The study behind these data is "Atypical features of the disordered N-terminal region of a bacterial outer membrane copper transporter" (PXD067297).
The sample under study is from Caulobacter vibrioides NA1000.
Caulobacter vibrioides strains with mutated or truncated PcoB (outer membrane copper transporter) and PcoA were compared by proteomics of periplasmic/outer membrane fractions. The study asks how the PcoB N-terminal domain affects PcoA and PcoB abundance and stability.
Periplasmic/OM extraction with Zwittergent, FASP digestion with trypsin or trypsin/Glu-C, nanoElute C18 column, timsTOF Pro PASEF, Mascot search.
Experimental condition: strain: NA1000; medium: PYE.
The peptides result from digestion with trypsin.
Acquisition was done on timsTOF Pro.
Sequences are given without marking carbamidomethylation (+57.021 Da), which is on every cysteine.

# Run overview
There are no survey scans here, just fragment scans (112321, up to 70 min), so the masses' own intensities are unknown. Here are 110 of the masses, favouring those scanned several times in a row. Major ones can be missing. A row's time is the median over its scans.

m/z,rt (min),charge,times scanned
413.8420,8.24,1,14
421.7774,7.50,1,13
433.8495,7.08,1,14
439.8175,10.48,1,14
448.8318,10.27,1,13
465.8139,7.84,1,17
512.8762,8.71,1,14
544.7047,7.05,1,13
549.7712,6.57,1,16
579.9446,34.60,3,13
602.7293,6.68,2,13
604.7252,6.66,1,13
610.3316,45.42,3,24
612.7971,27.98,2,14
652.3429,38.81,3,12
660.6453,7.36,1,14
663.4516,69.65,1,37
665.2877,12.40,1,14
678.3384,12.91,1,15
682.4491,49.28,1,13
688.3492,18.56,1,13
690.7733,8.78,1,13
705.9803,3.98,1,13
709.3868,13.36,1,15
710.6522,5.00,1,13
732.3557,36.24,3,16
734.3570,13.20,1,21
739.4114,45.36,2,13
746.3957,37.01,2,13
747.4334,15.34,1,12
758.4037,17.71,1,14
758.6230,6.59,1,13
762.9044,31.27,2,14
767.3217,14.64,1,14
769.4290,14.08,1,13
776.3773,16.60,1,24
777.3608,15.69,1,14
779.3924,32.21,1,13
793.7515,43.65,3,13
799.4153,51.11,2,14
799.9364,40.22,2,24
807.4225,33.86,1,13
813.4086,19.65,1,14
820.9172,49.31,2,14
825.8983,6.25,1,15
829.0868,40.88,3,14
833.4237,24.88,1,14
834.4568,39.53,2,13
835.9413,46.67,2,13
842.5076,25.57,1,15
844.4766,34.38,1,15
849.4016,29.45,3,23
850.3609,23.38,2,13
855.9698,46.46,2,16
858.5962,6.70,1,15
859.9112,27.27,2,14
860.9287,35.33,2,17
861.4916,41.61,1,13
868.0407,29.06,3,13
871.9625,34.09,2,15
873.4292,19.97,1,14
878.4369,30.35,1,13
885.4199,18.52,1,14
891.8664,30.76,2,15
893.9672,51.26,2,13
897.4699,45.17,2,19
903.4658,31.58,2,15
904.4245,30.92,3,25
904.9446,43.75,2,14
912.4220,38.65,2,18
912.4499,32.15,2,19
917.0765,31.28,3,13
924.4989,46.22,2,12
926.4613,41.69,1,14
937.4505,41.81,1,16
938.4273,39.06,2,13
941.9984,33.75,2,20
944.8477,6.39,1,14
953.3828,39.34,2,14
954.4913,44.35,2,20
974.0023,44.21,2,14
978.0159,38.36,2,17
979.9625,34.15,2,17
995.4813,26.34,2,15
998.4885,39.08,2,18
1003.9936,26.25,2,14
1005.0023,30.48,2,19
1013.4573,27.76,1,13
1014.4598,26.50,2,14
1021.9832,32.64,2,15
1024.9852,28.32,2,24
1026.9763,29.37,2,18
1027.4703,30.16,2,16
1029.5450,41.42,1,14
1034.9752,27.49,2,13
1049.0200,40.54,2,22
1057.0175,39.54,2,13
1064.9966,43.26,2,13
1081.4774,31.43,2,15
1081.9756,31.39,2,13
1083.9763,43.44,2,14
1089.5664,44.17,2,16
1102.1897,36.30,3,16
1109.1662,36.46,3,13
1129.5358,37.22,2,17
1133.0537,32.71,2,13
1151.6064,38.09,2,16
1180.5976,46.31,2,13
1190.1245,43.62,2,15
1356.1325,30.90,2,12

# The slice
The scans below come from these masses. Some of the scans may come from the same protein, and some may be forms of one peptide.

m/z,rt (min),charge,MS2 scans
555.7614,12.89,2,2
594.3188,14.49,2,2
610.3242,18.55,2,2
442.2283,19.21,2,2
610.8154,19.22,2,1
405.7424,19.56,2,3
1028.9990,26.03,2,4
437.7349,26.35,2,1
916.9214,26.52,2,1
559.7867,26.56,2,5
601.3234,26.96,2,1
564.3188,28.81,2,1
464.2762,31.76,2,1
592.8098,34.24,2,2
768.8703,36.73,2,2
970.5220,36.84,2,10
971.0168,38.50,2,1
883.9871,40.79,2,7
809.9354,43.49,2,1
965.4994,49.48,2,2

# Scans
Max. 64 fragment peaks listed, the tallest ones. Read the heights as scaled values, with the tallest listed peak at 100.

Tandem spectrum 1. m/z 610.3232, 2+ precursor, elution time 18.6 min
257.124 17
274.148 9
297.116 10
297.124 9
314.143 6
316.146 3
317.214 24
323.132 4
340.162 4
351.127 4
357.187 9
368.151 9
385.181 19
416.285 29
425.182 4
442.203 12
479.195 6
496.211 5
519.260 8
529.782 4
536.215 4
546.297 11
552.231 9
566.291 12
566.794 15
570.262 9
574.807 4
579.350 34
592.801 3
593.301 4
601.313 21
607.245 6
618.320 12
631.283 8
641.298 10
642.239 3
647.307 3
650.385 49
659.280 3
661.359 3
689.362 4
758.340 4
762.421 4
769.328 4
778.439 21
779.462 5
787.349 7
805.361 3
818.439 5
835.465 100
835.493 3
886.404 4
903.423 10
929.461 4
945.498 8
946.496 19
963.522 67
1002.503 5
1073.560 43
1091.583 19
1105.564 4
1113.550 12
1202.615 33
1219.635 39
Annotation:
317.214	y(3)+
416.285	y(4)+
579.350	y(5)+
650.385	y(6)+
778.439	y(7)+
835.465	y(8)+
963.522	y(9)+
1091.583	y(10)+
546.297	y(10)++
574.807	y(11)++
257.124	b(3)+
385.181	b(4)+
442.203	b(5)+
570.262	b(6)+
641.298	b(7)+
903.423	b(9)+
1002.503	b(10)+
818.439	y(8)-NH3+
946.496	y(9)-NH3+
566.291	y(11)-NH3++
368.151	b(4)-NH3+
425.182	b(5)-NH3+
886.404	b(9)-NH3+
357.187	a(4)+
601.313	prec-H2O++
1219.635	prec+
314.143	GQQ internal
566.794	y(11)-NH3++ iso1
Candidate: AGQQGQAYVVAK [99%]
Source protein: Parvulin-like PPIase (CCNA_01971, A0A0H3C975)

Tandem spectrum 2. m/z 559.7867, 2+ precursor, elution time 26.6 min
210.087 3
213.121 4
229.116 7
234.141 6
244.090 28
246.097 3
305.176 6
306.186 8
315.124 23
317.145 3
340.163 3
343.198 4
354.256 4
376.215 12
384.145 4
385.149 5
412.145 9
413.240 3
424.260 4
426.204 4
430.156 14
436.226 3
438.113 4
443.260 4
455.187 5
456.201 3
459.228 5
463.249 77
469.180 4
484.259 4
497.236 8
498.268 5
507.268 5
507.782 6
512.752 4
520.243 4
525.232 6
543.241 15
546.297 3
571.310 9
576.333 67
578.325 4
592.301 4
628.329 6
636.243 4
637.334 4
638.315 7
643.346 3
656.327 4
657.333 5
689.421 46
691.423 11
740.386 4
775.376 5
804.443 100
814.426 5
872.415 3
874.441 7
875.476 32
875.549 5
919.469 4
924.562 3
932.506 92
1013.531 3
Annotation:
234.141	y(2)+
305.176	y(3)+
376.215	y(4)+
463.249	y(5)+
576.333	y(6)+
689.421	y(7)+
804.443	y(8)+
875.476	y(9)+
932.506	y(10)+
244.090	b(3)+
315.124	b(4)+
430.156	b(5)+
543.241	b(6)+
656.327	b(7)+
412.145	b(5)-H2O+
525.232	b(6)-H2O+
638.315	b(7)-H2O+
628.329	a(7)+
229.116	DL internal
317.145	SAAS internal
343.198	ISAA internal
413.240	ADLI internal
Candidate: DAGADLISAASK [65%] / DAGADLLSAASK [35%]
Source protein: Parvulin-like PPIase (CCNA_01971, A0A0H3C975)

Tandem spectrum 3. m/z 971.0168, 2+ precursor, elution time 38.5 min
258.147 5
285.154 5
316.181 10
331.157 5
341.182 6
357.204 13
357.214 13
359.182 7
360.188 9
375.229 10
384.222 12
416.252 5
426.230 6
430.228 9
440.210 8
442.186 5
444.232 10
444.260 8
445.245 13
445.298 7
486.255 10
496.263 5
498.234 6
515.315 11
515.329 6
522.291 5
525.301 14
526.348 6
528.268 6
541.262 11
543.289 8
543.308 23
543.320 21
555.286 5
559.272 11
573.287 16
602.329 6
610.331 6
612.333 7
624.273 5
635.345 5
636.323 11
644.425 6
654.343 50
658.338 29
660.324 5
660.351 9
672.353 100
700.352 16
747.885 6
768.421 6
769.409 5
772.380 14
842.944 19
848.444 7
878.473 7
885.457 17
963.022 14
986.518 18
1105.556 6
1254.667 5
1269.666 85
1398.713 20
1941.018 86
Annotation:
375.229	y(3)+
658.338	y(6)+
772.380	y(7)+
885.457	y(8)+
986.518	y(9)+
543.289	y(10)++
1269.666	y(12)+
635.345	y(12)++
1398.713	y(13)+
258.147	b(3)+
430.228	b(5)+
543.308	b(6)+
672.353	b(7)+
769.409	b(8)+
357.214	y(3)-H2O+
747.885	y(14)-NH3++
341.182	b(4)-H2O+
525.301	b(6)-H2O+
654.343	b(7)-H2O+
515.315	a(6)+
1941.018	prec+
612.333	PSVTIN internal
Candidate: VSATALEPSVTINPADVQ(+0.98)K [90%]
Source protein: Parvulin-like PPIase (CCNA_01971, A0A0H3C975)

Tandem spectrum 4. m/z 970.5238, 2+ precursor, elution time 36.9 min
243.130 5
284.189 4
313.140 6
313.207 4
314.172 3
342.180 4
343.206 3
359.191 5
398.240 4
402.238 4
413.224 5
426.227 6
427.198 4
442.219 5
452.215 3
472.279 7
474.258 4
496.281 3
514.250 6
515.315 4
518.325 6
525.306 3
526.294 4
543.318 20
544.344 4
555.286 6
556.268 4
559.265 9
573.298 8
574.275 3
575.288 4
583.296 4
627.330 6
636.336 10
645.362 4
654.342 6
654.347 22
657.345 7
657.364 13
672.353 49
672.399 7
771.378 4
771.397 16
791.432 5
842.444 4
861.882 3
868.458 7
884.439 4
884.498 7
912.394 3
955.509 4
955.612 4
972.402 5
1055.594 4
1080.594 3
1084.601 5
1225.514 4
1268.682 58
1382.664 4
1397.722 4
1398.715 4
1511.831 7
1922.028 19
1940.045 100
Against scan 3, this peptide measures about 0.99 Da lighter. The peaks in common include that scan's b(6)+ and b(7)+. Shifted by that mass: scan 3's y(6)+ to 657.364, y(7)+ to 771.397, y(12)+ to 1268.682, y(13)+ to 1397.722.
Annotation:
657.364	y(6)+
771.397	y(7)+
884.498	y(8)+
1084.601	y(10)+
1268.682	y(12)+
1397.722	y(13)+
791.432	y(15)++
359.191	b(4)+
543.318	b(6)+
672.353	b(7)+
955.509	b(10)+
868.458	y(17)-H2O++
525.306	b(6)-H2O+
654.347	b(7)-H2O+
515.315	a(6)+
1940.045	prec+
314.172	ALE internal
1398.715	y(13)+ iso1
Candidate: VSATALEPSVTINPADVQK [90%]
Source protein: Parvulin-like PPIase (CCNA_01971, A0A0H3C975)

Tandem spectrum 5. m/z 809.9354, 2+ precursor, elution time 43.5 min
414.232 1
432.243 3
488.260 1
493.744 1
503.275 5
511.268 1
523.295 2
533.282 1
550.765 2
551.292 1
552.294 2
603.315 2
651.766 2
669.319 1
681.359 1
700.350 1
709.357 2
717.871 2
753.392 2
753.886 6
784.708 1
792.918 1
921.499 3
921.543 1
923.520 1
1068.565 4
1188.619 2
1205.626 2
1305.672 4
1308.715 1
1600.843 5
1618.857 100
Annotation:
432.243	y(4)+
503.275	y(5)+
921.499	y(9)+
1068.565	y(10)+
1205.626	y(11)+
603.315	y(11)++
717.871	y(13)++
753.392	y(14)++
414.232	b(4)+
551.292	b(5)+
709.357	y(13)-NH3++
533.282	b(5)-H2O+
493.744	b(9)-NH3++
523.295	a(5)+
1618.857	prec+
Candidate: IAQTHFFSAIADGLK [99%]
Source protein: Parvulin-like PPIase (CCNA_01971, A0A0H3C975)

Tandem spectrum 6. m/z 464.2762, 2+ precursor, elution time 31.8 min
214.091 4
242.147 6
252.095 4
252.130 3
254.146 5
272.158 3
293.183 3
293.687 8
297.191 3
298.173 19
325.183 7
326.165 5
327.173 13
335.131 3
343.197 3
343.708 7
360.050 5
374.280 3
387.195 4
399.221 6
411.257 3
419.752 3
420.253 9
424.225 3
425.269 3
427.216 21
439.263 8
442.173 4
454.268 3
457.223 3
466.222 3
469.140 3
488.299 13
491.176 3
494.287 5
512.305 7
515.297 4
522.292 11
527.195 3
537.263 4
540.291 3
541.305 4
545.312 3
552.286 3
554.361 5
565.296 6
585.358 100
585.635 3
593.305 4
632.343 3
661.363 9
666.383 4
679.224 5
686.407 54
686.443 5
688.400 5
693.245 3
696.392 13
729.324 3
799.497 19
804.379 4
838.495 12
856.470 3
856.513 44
Annotation:
585.358	y(5)+
293.183	y(5)++
686.407	y(6)+
343.708	y(6)++
799.497	y(7)+
856.513	y(8)+
242.147	b(3)+
343.197	b(4)+
838.495	y(8)-H2O+
419.752	y(8)-H2O++
325.183	b(4)-H2O+
537.263	b(6)-H2O+
272.158	GLT internal
427.216	LTPD internal
Candidate: AGLTPDIIK [75%] / AGLTPDILK [25%]
Source protein: Parvulin-like PPIase (CCNA_01971, A0A0H3C975)

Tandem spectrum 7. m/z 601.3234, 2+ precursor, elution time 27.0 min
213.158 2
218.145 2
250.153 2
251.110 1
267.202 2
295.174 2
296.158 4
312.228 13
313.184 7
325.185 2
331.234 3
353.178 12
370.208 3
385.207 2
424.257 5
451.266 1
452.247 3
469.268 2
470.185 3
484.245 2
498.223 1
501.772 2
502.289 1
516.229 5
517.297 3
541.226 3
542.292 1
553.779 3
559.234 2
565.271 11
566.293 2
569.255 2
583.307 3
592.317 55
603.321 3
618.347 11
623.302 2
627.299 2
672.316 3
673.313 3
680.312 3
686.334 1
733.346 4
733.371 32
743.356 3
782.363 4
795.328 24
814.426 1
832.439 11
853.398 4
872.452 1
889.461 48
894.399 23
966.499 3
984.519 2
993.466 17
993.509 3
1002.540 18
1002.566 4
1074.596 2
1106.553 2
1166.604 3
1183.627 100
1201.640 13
Annotation:
331.234	y(3)+
517.297	y(5)+
618.347	y(6)+
733.371	y(7)+
832.439	y(8)+
889.461	y(9)+
1002.540	y(10)+
501.772	y(10)++
313.184	b(3)+
370.208	b(4)+
814.426	y(8)-H2O+
295.174	b(3)-H2O+
296.158	b(3)-NH3+
353.178	b(4)-NH3+
451.266	b(5)-H2O+
452.247	b(5)-NH3+
566.293	b(6)-H2O+
782.363	b(8)-H2O+
853.398	b(9)-H2O+
592.317	prec-H2O++
1201.640	prec+
385.207	IGVD internal
Candidate: QAIGVDTDALAK [99%]
Source protein: Parvulin-like PPIase (CCNA_01971, A0A0H3C975)

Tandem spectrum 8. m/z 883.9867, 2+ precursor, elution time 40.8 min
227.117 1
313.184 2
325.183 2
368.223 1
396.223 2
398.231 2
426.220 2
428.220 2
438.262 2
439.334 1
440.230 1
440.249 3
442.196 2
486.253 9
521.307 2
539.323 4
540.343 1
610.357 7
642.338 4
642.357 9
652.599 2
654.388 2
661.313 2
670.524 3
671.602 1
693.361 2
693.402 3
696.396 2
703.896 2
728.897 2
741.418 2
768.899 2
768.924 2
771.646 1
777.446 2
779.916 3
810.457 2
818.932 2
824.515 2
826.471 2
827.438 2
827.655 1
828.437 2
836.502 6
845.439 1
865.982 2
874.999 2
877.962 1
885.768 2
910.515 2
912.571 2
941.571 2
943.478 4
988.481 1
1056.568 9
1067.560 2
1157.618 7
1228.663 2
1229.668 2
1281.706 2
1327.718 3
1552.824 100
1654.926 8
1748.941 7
Annotation:
486.253	y(4)+
642.357	y(5)+
741.418	y(6)+
943.478	y(8)+
1056.568	y(9)+
1157.618	y(10)+
1228.663	y(11)+
1327.718	y(12)+
1552.824	y(15)+
827.438	y(16)++
440.249	b(5)+
539.323	b(6)+
610.357	b(7)+
1281.706	b(13)+
810.457	b(16)++
818.932	y(16)-NH3++
521.307	b(6)-H2O+
693.402	b(8)-H2O+
396.223	PGAVA internal
1229.668	y(11)+ iso1
Candidate: ITPGAVATLDSVRPQIE [99%]
Source protein: Parvulin-like PPIase (CCNA_01971, A0A0H3C975)

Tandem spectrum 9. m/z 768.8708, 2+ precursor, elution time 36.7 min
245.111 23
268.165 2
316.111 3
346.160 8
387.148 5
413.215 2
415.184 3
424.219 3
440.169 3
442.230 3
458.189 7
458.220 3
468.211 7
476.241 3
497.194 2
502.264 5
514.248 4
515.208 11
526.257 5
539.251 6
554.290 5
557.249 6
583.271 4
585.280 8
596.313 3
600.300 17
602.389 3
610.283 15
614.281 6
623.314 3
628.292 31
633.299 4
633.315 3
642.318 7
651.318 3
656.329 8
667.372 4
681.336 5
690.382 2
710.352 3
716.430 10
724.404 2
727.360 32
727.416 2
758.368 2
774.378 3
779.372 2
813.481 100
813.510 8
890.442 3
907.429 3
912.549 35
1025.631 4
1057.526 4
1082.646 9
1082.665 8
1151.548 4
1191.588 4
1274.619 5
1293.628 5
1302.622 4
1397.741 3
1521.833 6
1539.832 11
Annotation:
245.111	y(2)+
346.160	y(3)+
758.368	y(7)+
1302.622	y(12)+
651.318	b(6)+
779.372	b(7)+
907.429	b(8)+
1191.588	b(11)+
502.264	b(5)-H2O+
633.299	b(6)-H2O+
1274.619	b(12)-H2O+
Candidate: AYATLMQQNGLTPE [90%]
Source protein: Parvulin-like PPIase (CCNA_01971, A0A0H3C975)

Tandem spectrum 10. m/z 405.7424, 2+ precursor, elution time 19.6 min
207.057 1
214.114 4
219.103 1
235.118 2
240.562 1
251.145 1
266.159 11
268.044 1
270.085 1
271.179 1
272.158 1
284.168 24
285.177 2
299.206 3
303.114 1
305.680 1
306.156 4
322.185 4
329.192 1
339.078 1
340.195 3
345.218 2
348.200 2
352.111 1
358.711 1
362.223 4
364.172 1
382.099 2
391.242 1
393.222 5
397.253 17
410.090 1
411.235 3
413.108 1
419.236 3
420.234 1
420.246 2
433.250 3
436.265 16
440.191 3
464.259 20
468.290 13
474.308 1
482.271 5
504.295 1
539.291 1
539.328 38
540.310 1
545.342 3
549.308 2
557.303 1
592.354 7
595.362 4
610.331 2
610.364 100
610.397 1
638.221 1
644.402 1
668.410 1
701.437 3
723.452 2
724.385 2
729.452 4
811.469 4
Annotation:
284.168	y(2)+
397.253	y(3)+
468.290	y(4)+
539.328	y(5)+
610.364	y(6)+
305.680	y(6)++
723.452	y(7)+
362.223	y(7)++
272.158	b(3)+
266.159	y(2)-H2O+
322.185	ALH internal
393.222	AALH internal
Candidate: SLAAALHK [99%]
Source protein: Parvulin-like PPIase (CCNA_01971, A0A0H3C975)

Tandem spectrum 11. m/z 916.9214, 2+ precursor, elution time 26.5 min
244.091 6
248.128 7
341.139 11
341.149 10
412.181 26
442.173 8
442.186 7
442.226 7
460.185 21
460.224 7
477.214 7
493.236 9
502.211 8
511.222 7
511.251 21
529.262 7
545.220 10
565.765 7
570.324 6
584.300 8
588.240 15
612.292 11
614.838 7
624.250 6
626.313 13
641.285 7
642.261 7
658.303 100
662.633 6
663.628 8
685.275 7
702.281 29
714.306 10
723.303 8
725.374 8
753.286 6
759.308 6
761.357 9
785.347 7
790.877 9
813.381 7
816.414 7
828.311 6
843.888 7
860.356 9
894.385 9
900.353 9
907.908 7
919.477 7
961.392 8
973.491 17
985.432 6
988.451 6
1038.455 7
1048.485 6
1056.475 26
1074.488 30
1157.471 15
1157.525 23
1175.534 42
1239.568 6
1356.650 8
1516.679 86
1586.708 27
Annotation:
658.303	y(6)+
973.491	y(9)+
460.185	b(4)+
588.240	b(5)+
702.281	b(6)+
759.308	b(7)+
860.356	b(8)+
1074.488	b(10)+
1175.534	b(11)+
1586.708	b(15)+
442.173	b(4)-H2O+
1056.475	b(10)-H2O+
1157.525	b(11)-H2O+
907.908	prec-H2O++
244.091	DQ internal
412.181	PDQA internal
511.251	PDQAV internal
Candidate: AMEQQNGTTLTPDQAVE [99%]
Source protein: Parvulin-like PPIase (CCNA_01971, A0A0H3C975)

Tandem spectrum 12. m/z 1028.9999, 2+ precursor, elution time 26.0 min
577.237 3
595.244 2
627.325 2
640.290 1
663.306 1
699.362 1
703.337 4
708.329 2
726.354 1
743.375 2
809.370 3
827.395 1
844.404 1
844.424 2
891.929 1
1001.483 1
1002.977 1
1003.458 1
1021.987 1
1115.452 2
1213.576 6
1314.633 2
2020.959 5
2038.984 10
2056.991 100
Annotation:
703.337	y(6)+
1001.483	y(9)+
1213.576	y(11)+
1314.633	y(12)+
743.375	b(7)+
844.424	b(8)+
891.929	y(17)-H2O++
726.354	b(7)-NH3+
827.395	b(8)-NH3+
2056.991	prec+
Candidate: QQNGTTLTPDQAVEQGVDR [60%]
Source protein: Parvulin-like PPIase (CCNA_01971, A0A0H3C975), if the peptide is right

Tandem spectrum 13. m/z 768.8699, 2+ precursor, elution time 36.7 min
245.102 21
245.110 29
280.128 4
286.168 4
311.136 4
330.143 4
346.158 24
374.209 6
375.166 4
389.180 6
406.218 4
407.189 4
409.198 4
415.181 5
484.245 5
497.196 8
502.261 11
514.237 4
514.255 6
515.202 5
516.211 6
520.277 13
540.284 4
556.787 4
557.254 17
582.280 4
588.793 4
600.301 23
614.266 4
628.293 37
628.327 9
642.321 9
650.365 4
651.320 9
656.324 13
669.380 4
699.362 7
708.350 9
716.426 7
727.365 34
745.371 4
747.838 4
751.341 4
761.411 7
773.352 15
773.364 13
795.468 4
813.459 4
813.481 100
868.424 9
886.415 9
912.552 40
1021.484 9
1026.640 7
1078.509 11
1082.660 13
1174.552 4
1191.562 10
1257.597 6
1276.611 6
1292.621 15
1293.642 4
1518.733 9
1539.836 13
Same precursor as scan 9 and at about the same time. The peaks in common include that scan's b(6)+, b(11)+, y(2)+ and y(3)+.
Annotation:
245.110	y(2)+
346.158	y(3)+
886.415	y(8)+
407.189	b(4)+
520.277	b(5)+
651.320	b(6)+
1021.484	b(9)+
1078.509	b(10)+
1191.562	b(11)+
1292.621	b(12)+
868.424	y(8)-H2O+
389.180	b(4)-H2O+
502.261	b(5)-H2O+
1174.552	b(11)-NH3+
Candidate: AYATLMQQNGLTPE [99%]
Source protein: Parvulin-like PPIase (CCNA_01971, A0A0H3C975)

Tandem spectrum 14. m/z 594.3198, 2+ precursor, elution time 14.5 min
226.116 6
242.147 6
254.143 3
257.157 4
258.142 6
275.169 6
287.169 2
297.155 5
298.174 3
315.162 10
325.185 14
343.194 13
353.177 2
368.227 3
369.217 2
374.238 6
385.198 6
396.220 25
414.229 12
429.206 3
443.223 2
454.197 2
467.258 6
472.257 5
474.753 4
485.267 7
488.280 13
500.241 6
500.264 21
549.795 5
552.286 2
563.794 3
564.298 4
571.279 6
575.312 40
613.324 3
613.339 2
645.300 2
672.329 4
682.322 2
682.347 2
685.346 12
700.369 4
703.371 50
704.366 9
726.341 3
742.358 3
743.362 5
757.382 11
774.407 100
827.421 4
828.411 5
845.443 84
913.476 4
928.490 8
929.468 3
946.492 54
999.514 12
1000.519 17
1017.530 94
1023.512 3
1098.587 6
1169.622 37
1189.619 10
Annotation:
275.169	y(2)+
374.238	y(3)+
488.280	y(4)+
575.312	y(5)+
703.371	y(6)+
774.407	y(7)+
845.443	y(8)+
946.492	y(9)+
1017.530	y(10)+
242.147	b(3)+
343.194	b(4)+
414.229	b(5)+
485.267	b(6)+
613.324	b(7)+
700.369	b(8)+
913.476	b(10)+
257.157	y(2)-H2O+
258.142	y(2)-NH3+
757.382	y(7)-NH3+
827.421	y(8)-H2O+
828.411	y(8)-NH3+
928.490	y(9)-H2O+
929.468	y(9)-NH3+
999.514	y(10)-H2O+
1000.519	y(10)-NH3+
500.264	y(10)-H2O++
1098.587	y(11)-H2O+
549.795	y(11)-H2O++
325.185	b(4)-H2O+
396.220	b(5)-H2O+
467.258	b(6)-H2O+
682.347	b(8)-H2O+
1023.512	b(11)-H2O+
315.162	ATAA internal
429.206	QSNV internal
Candidate: AVATAAQSNVQK [99%]
Source protein: Parvulin-like PPIase (CCNA_01971, A0A0H3C975)

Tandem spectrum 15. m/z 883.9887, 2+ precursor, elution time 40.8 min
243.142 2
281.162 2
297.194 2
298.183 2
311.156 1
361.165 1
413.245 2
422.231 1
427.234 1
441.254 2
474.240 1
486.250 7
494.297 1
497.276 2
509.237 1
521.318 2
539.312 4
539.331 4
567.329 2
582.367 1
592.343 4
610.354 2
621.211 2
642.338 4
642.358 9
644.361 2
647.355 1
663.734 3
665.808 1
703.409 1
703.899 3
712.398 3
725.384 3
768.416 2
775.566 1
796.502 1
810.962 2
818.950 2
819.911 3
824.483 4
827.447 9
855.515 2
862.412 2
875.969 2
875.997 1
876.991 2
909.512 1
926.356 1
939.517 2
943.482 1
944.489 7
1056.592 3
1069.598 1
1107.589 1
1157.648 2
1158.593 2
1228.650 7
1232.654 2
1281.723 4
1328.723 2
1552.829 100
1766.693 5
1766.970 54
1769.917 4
The same precursor as scan 8 and at about the same time. The peaks in common include scan 8's b(7)+, b(13)+, y(4)+, y(5)+, y(8)+, y(11)+, y(15)+ and y(16)++.
Annotation:
486.250	y(4)+
642.358	y(5)+
943.482	y(8)+
1228.650	y(11)+
1552.829	y(15)+
827.447	y(16)++
539.312	b(6)+
610.354	b(7)+
824.483	b(9)+
939.517	b(10)+
1281.723	b(13)+
768.416	y(15)-NH3++
521.318	b(6)-H2O+
592.343	b(7)-H2O+
1107.589	b(12)-H2O+
1766.970	prec+
Candidate: ITPGAVATLDSVRPQIE [99%]
Source protein: Parvulin-like PPIase (CCNA_01971, A0A0H3C975)

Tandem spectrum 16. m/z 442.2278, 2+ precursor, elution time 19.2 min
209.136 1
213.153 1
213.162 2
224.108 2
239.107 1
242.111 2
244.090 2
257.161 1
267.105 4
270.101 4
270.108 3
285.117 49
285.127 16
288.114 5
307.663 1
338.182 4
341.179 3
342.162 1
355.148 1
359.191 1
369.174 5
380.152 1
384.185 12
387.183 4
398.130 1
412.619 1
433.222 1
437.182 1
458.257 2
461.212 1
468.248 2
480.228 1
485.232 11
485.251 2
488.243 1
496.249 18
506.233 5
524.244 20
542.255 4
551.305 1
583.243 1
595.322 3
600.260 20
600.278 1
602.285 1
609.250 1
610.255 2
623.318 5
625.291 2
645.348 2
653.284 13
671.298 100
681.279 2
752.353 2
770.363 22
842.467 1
Annotation:
285.117	y(2)+
384.185	y(3)+
485.232	y(4)+
600.260	y(5)+
671.298	y(6)+
770.363	y(7)+
213.162	b(2)+
267.105	y(2)-H2O+
653.284	y(6)-H2O+
752.353	y(7)-H2O+
433.222	prec-H2O++
338.182	TVH internal
387.183	VADT internal
Candidate: LVADTVHE [99%]
Source protein: Parvulin-like PPIase (CCNA_01971, A0A0H3C975)

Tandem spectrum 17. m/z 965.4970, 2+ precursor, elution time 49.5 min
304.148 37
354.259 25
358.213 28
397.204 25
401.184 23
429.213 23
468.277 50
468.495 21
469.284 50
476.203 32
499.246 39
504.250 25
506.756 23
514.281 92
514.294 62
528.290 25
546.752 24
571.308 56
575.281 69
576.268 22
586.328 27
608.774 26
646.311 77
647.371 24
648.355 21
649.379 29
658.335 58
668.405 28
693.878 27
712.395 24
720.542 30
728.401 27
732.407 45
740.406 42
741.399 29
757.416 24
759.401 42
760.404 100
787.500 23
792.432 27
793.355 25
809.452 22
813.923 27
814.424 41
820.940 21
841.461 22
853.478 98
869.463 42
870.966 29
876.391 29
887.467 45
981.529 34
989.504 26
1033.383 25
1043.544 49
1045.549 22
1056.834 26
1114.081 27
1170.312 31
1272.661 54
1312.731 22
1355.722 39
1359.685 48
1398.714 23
Annotation:
304.148	y(3)+
514.281	y(5)+
571.308	y(6)+
658.335	y(7)+
757.416	y(8)+
1043.544	y(11)+
1355.722	y(14)+
575.281	b(6)+
646.311	b(7)+
759.401	b(8)+
887.467	b(9)+
1045.549	b(11)+
1272.661	b(13)+
1359.685	b(14)+
741.399	b(8)-H2O+
869.463	b(9)-H2O+
1398.714	b(15)-H2O+
Candidate: VADAAFALQTGQVSGPIIGD [99%]
Source protein: Parvulin-like PPIase (CCNA_01971, A0A0H3C975)

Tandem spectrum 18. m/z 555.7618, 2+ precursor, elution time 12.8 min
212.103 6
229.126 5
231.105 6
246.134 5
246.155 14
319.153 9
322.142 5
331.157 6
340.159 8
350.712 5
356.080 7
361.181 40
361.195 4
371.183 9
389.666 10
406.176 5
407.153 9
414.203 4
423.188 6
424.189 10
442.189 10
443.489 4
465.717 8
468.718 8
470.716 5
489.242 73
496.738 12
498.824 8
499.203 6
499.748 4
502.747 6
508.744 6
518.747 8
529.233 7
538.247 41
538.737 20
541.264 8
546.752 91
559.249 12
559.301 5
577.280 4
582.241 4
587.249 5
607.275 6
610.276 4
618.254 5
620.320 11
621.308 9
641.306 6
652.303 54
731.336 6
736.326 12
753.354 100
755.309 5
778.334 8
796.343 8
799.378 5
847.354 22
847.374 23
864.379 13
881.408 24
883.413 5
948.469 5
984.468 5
Annotation:
246.155	y(2)+
361.181	y(3)+
489.242	y(4)+
652.303	y(5)+
753.354	y(6)+
881.408	y(7)+
229.126	y(2)-NH3+
736.326	y(6)-NH3+
864.379	y(7)-NH3+
212.103	b(2)-H2O+
340.159	b(3)-H2O+
442.189	b(4)-NH3+
847.354	b(7)-H2O+
546.752	prec-H2O++
407.153	YQD internal
Candidate: QTQTYQDAR [99%]
Source protein: Parvulin-like PPIase (CCNA_01971, A0A0H3C975)

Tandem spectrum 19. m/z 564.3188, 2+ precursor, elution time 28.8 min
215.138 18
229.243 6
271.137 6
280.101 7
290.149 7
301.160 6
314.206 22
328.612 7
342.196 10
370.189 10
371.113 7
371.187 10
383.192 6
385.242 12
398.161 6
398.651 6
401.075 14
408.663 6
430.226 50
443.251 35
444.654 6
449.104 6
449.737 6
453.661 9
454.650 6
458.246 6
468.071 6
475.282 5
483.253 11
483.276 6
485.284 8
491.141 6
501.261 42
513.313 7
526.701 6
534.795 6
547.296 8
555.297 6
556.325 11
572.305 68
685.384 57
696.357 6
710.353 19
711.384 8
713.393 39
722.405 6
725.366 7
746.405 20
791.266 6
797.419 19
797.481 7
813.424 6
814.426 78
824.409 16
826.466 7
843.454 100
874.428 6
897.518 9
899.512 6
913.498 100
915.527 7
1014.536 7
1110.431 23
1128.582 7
Annotation:
430.226	y(4)+
501.261	y(5)+
572.305	y(6)+
685.384	y(7)+
814.426	y(8)+
913.498	y(9)+
215.138	b(2)+
314.206	b(3)+
443.251	b(4)+
556.325	b(5)+
483.253	y(5)-H2O+
Candidate: TIVQ(+0.98)IAAPDAK [99%]
Source protein: Parvulin-like PPIase (CCNA_01971, A0A0H3C975)

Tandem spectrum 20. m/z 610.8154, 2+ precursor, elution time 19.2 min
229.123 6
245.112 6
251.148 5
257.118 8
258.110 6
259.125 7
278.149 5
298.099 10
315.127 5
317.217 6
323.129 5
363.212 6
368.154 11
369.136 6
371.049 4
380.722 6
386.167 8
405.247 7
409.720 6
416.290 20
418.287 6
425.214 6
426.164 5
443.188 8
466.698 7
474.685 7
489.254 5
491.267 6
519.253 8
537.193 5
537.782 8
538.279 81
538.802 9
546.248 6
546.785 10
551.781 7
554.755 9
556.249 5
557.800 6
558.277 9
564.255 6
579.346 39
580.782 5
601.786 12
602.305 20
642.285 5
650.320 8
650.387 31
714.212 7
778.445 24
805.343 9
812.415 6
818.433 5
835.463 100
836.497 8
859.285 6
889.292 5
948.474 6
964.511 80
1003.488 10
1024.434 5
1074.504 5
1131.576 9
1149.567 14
Compared with scan 1, this peptide measures about 0.98 Da heavier. The peaks in common include scan 1's y(3)+, y(4)+, y(5)+, y(6)+, y(7)+ and y(8)+. Shifted by that mass: scan 1's b(4)+ to 386.167, b(5)+ to 443.188, b(7)+ to 642.285, b(10)+ to 1003.488, y(9)+ to 964.511.
Annotation:
317.217	y(3)+
416.290	y(4)+
579.346	y(5)+
650.387	y(6)+
778.445	y(7)+
835.463	y(8)+
964.511	y(9)+
546.785	y(10)++
386.167	b(4)+
443.188	b(5)+
642.285	b(7)+
805.343	b(8)+
1003.488	b(10)+
1074.504	b(11)+
818.433	y(8)-NH3+
409.720	y(8)-NH3++
538.279	y(10)-NH3++
368.154	b(4)-H2O+
369.136	b(4)-NH3+
426.164	b(5)-NH3+
602.305	prec-NH3++
258.110	QQ(+0.98) internal
Candidate: AGQQ(+0.98)GQAYVVAK [90%] / AGQ(+0.98)QGQAYVVAK [10%]
Source protein: Parvulin-like PPIase (CCNA_01971, A0A0H3C975)

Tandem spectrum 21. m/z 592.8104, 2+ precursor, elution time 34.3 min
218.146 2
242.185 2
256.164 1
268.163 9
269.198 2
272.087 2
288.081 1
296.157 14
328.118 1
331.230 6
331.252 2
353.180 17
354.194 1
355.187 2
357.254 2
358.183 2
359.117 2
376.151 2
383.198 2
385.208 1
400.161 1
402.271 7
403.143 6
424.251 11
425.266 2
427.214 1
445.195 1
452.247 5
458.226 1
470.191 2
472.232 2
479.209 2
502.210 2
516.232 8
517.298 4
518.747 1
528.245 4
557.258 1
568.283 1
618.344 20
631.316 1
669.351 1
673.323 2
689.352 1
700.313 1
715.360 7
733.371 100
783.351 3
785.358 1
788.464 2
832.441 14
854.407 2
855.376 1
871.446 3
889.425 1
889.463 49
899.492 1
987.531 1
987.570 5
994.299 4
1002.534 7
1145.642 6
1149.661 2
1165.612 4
Against scan 7, the neutral mass is about 17.03 Da lighter. Recurring here: scan 7's y(3)+, y(5)+, y(6)+, y(7)+, y(8)+, y(9)+ and y(10)+. Moved by the same mass: that scan's b(3)+ to 296.157, b(4)+ to 353.180.
Annotation:
218.146	y(2)+
331.230	y(3)+
402.271	y(4)+
517.298	y(5)+
618.344	y(6)+
733.371	y(7)+
832.441	y(8)+
889.463	y(9)+
1002.534	y(10)+
296.157	b(3)+
353.180	b(4)+
452.247	b(5)+
783.351	b(8)+
715.360	y(7)-H2O+
358.183	y(7)-H2O++
871.446	y(9)-H2O+
268.163	a(3)+
424.251	a(5)+
256.164	ALA internal
385.208	IGVD internal
403.143	DTDA internal
Candidate: (-17.03)-QAIGVDTDALAK [99%]
Source protein: Parvulin-like PPIase (CCNA_01971, A0A0H3C975)

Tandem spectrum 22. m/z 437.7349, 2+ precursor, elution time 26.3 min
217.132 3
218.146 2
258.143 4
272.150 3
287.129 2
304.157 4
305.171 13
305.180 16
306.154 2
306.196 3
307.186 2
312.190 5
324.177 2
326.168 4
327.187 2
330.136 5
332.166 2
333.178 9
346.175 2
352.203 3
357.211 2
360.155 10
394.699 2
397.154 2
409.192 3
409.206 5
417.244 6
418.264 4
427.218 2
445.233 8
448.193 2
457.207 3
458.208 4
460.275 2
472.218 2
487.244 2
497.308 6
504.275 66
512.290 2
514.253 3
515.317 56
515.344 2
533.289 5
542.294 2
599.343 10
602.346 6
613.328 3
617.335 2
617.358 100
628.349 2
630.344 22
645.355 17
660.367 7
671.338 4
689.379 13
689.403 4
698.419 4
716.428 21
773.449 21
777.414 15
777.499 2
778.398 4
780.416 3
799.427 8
Annotation:
305.180	y(3)+
418.264	y(4)+
515.317	y(5)+
630.344	y(6)+
777.414	y(7)+
360.155	b(3)+
457.207	b(4)+
671.338	b(6)+
497.308	y(5)-H2O+
217.132	a(2)+
312.190	PIT internal
326.168	DPI internal
427.218	DPIT internal
Candidate: PFDPITGK [99%]
Source protein: Parvulin-like PPIase (CCNA_01971, A0A0H3C975)

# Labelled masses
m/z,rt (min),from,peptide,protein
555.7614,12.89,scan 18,QTQTYQDAR,Parvulin-like PPIase (A0A0H3C975)
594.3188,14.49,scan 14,AVATAAQSNVQK,Parvulin-like PPIase (A0A0H3C975)
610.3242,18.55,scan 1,AGQQGQAYVVAK,Parvulin-like PPIase (A0A0H3C975)
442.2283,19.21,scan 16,LVADTVHE,Parvulin-like PPIase (A0A0H3C975)
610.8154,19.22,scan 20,AGQQ(+0.98)GQAYVVAK (site uncertain),Parvulin-like PPIase (A0A0H3C975)
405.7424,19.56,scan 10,SLAAALHK,Parvulin-like PPIase (A0A0H3C975)
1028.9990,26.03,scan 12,QQNGTTLTPDQAVEQGVDR (uncertain),"Parvulin-like PPIase (A0A0H3C975), if the peptide is right"
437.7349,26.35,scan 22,PFDPITGK,Parvulin-like PPIase (A0A0H3C975)
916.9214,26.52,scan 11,AMEQQNGTTLTPDQAVE,Parvulin-like PPIase (A0A0H3C975)
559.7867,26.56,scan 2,DAGADLISAASK (I or L uncertain),Parvulin-like PPIase (A0A0H3C975)
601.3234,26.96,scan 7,QAIGVDTDALAK,Parvulin-like PPIase (A0A0H3C975)
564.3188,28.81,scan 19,TIVQ(+0.98)IAAPDAK,Parvulin-like PPIase (A0A0H3C975)
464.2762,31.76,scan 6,AGLTPDIIK (I or L uncertain),Parvulin-like PPIase (A0A0H3C975)
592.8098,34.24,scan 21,(-17.03)-QAIGVDTDALAK,Parvulin-like PPIase (A0A0H3C975)
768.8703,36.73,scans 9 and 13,AYATLMQQNGLTPE,Parvulin-like PPIase (A0A0H3C975)
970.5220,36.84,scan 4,VSATALEPSVTINPADVQK,Parvulin-like PPIase (A0A0H3C975)
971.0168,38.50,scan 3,VSATALEPSVTINPADVQ(+0.98)K,Parvulin-like PPIase (A0A0H3C975)
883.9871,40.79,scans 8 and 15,ITPGAVATLDSVRPQIE,Parvulin-like PPIase (A0A0H3C975)
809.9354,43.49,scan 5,IAQTHFFSAIADGLK,Parvulin-like PPIase (A0A0H3C975)
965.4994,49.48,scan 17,VADAAFALQTGQVSGPIIGD,Parvulin-like PPIase (A0A0H3C975)

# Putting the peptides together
- Scans 1, 2, 3, 4, 5, 6, 7, 8, 9, 10, 11, 13, 14, 15, 16, 17, 18, 19, 20, 21 and 22: 16 peptides of Parvulin-like PPIase (CCNA_01971, A0A0H3C975). These scans cover residues 65-81, 97-104, 113-120, 131-138, 143-156, 166-180, 244-262, 278-288, 330-349, 360-376, 391-411, 435-443, 519-530, 567-578 and 632-643 of its 654 residues. Scan 12 may belong here too.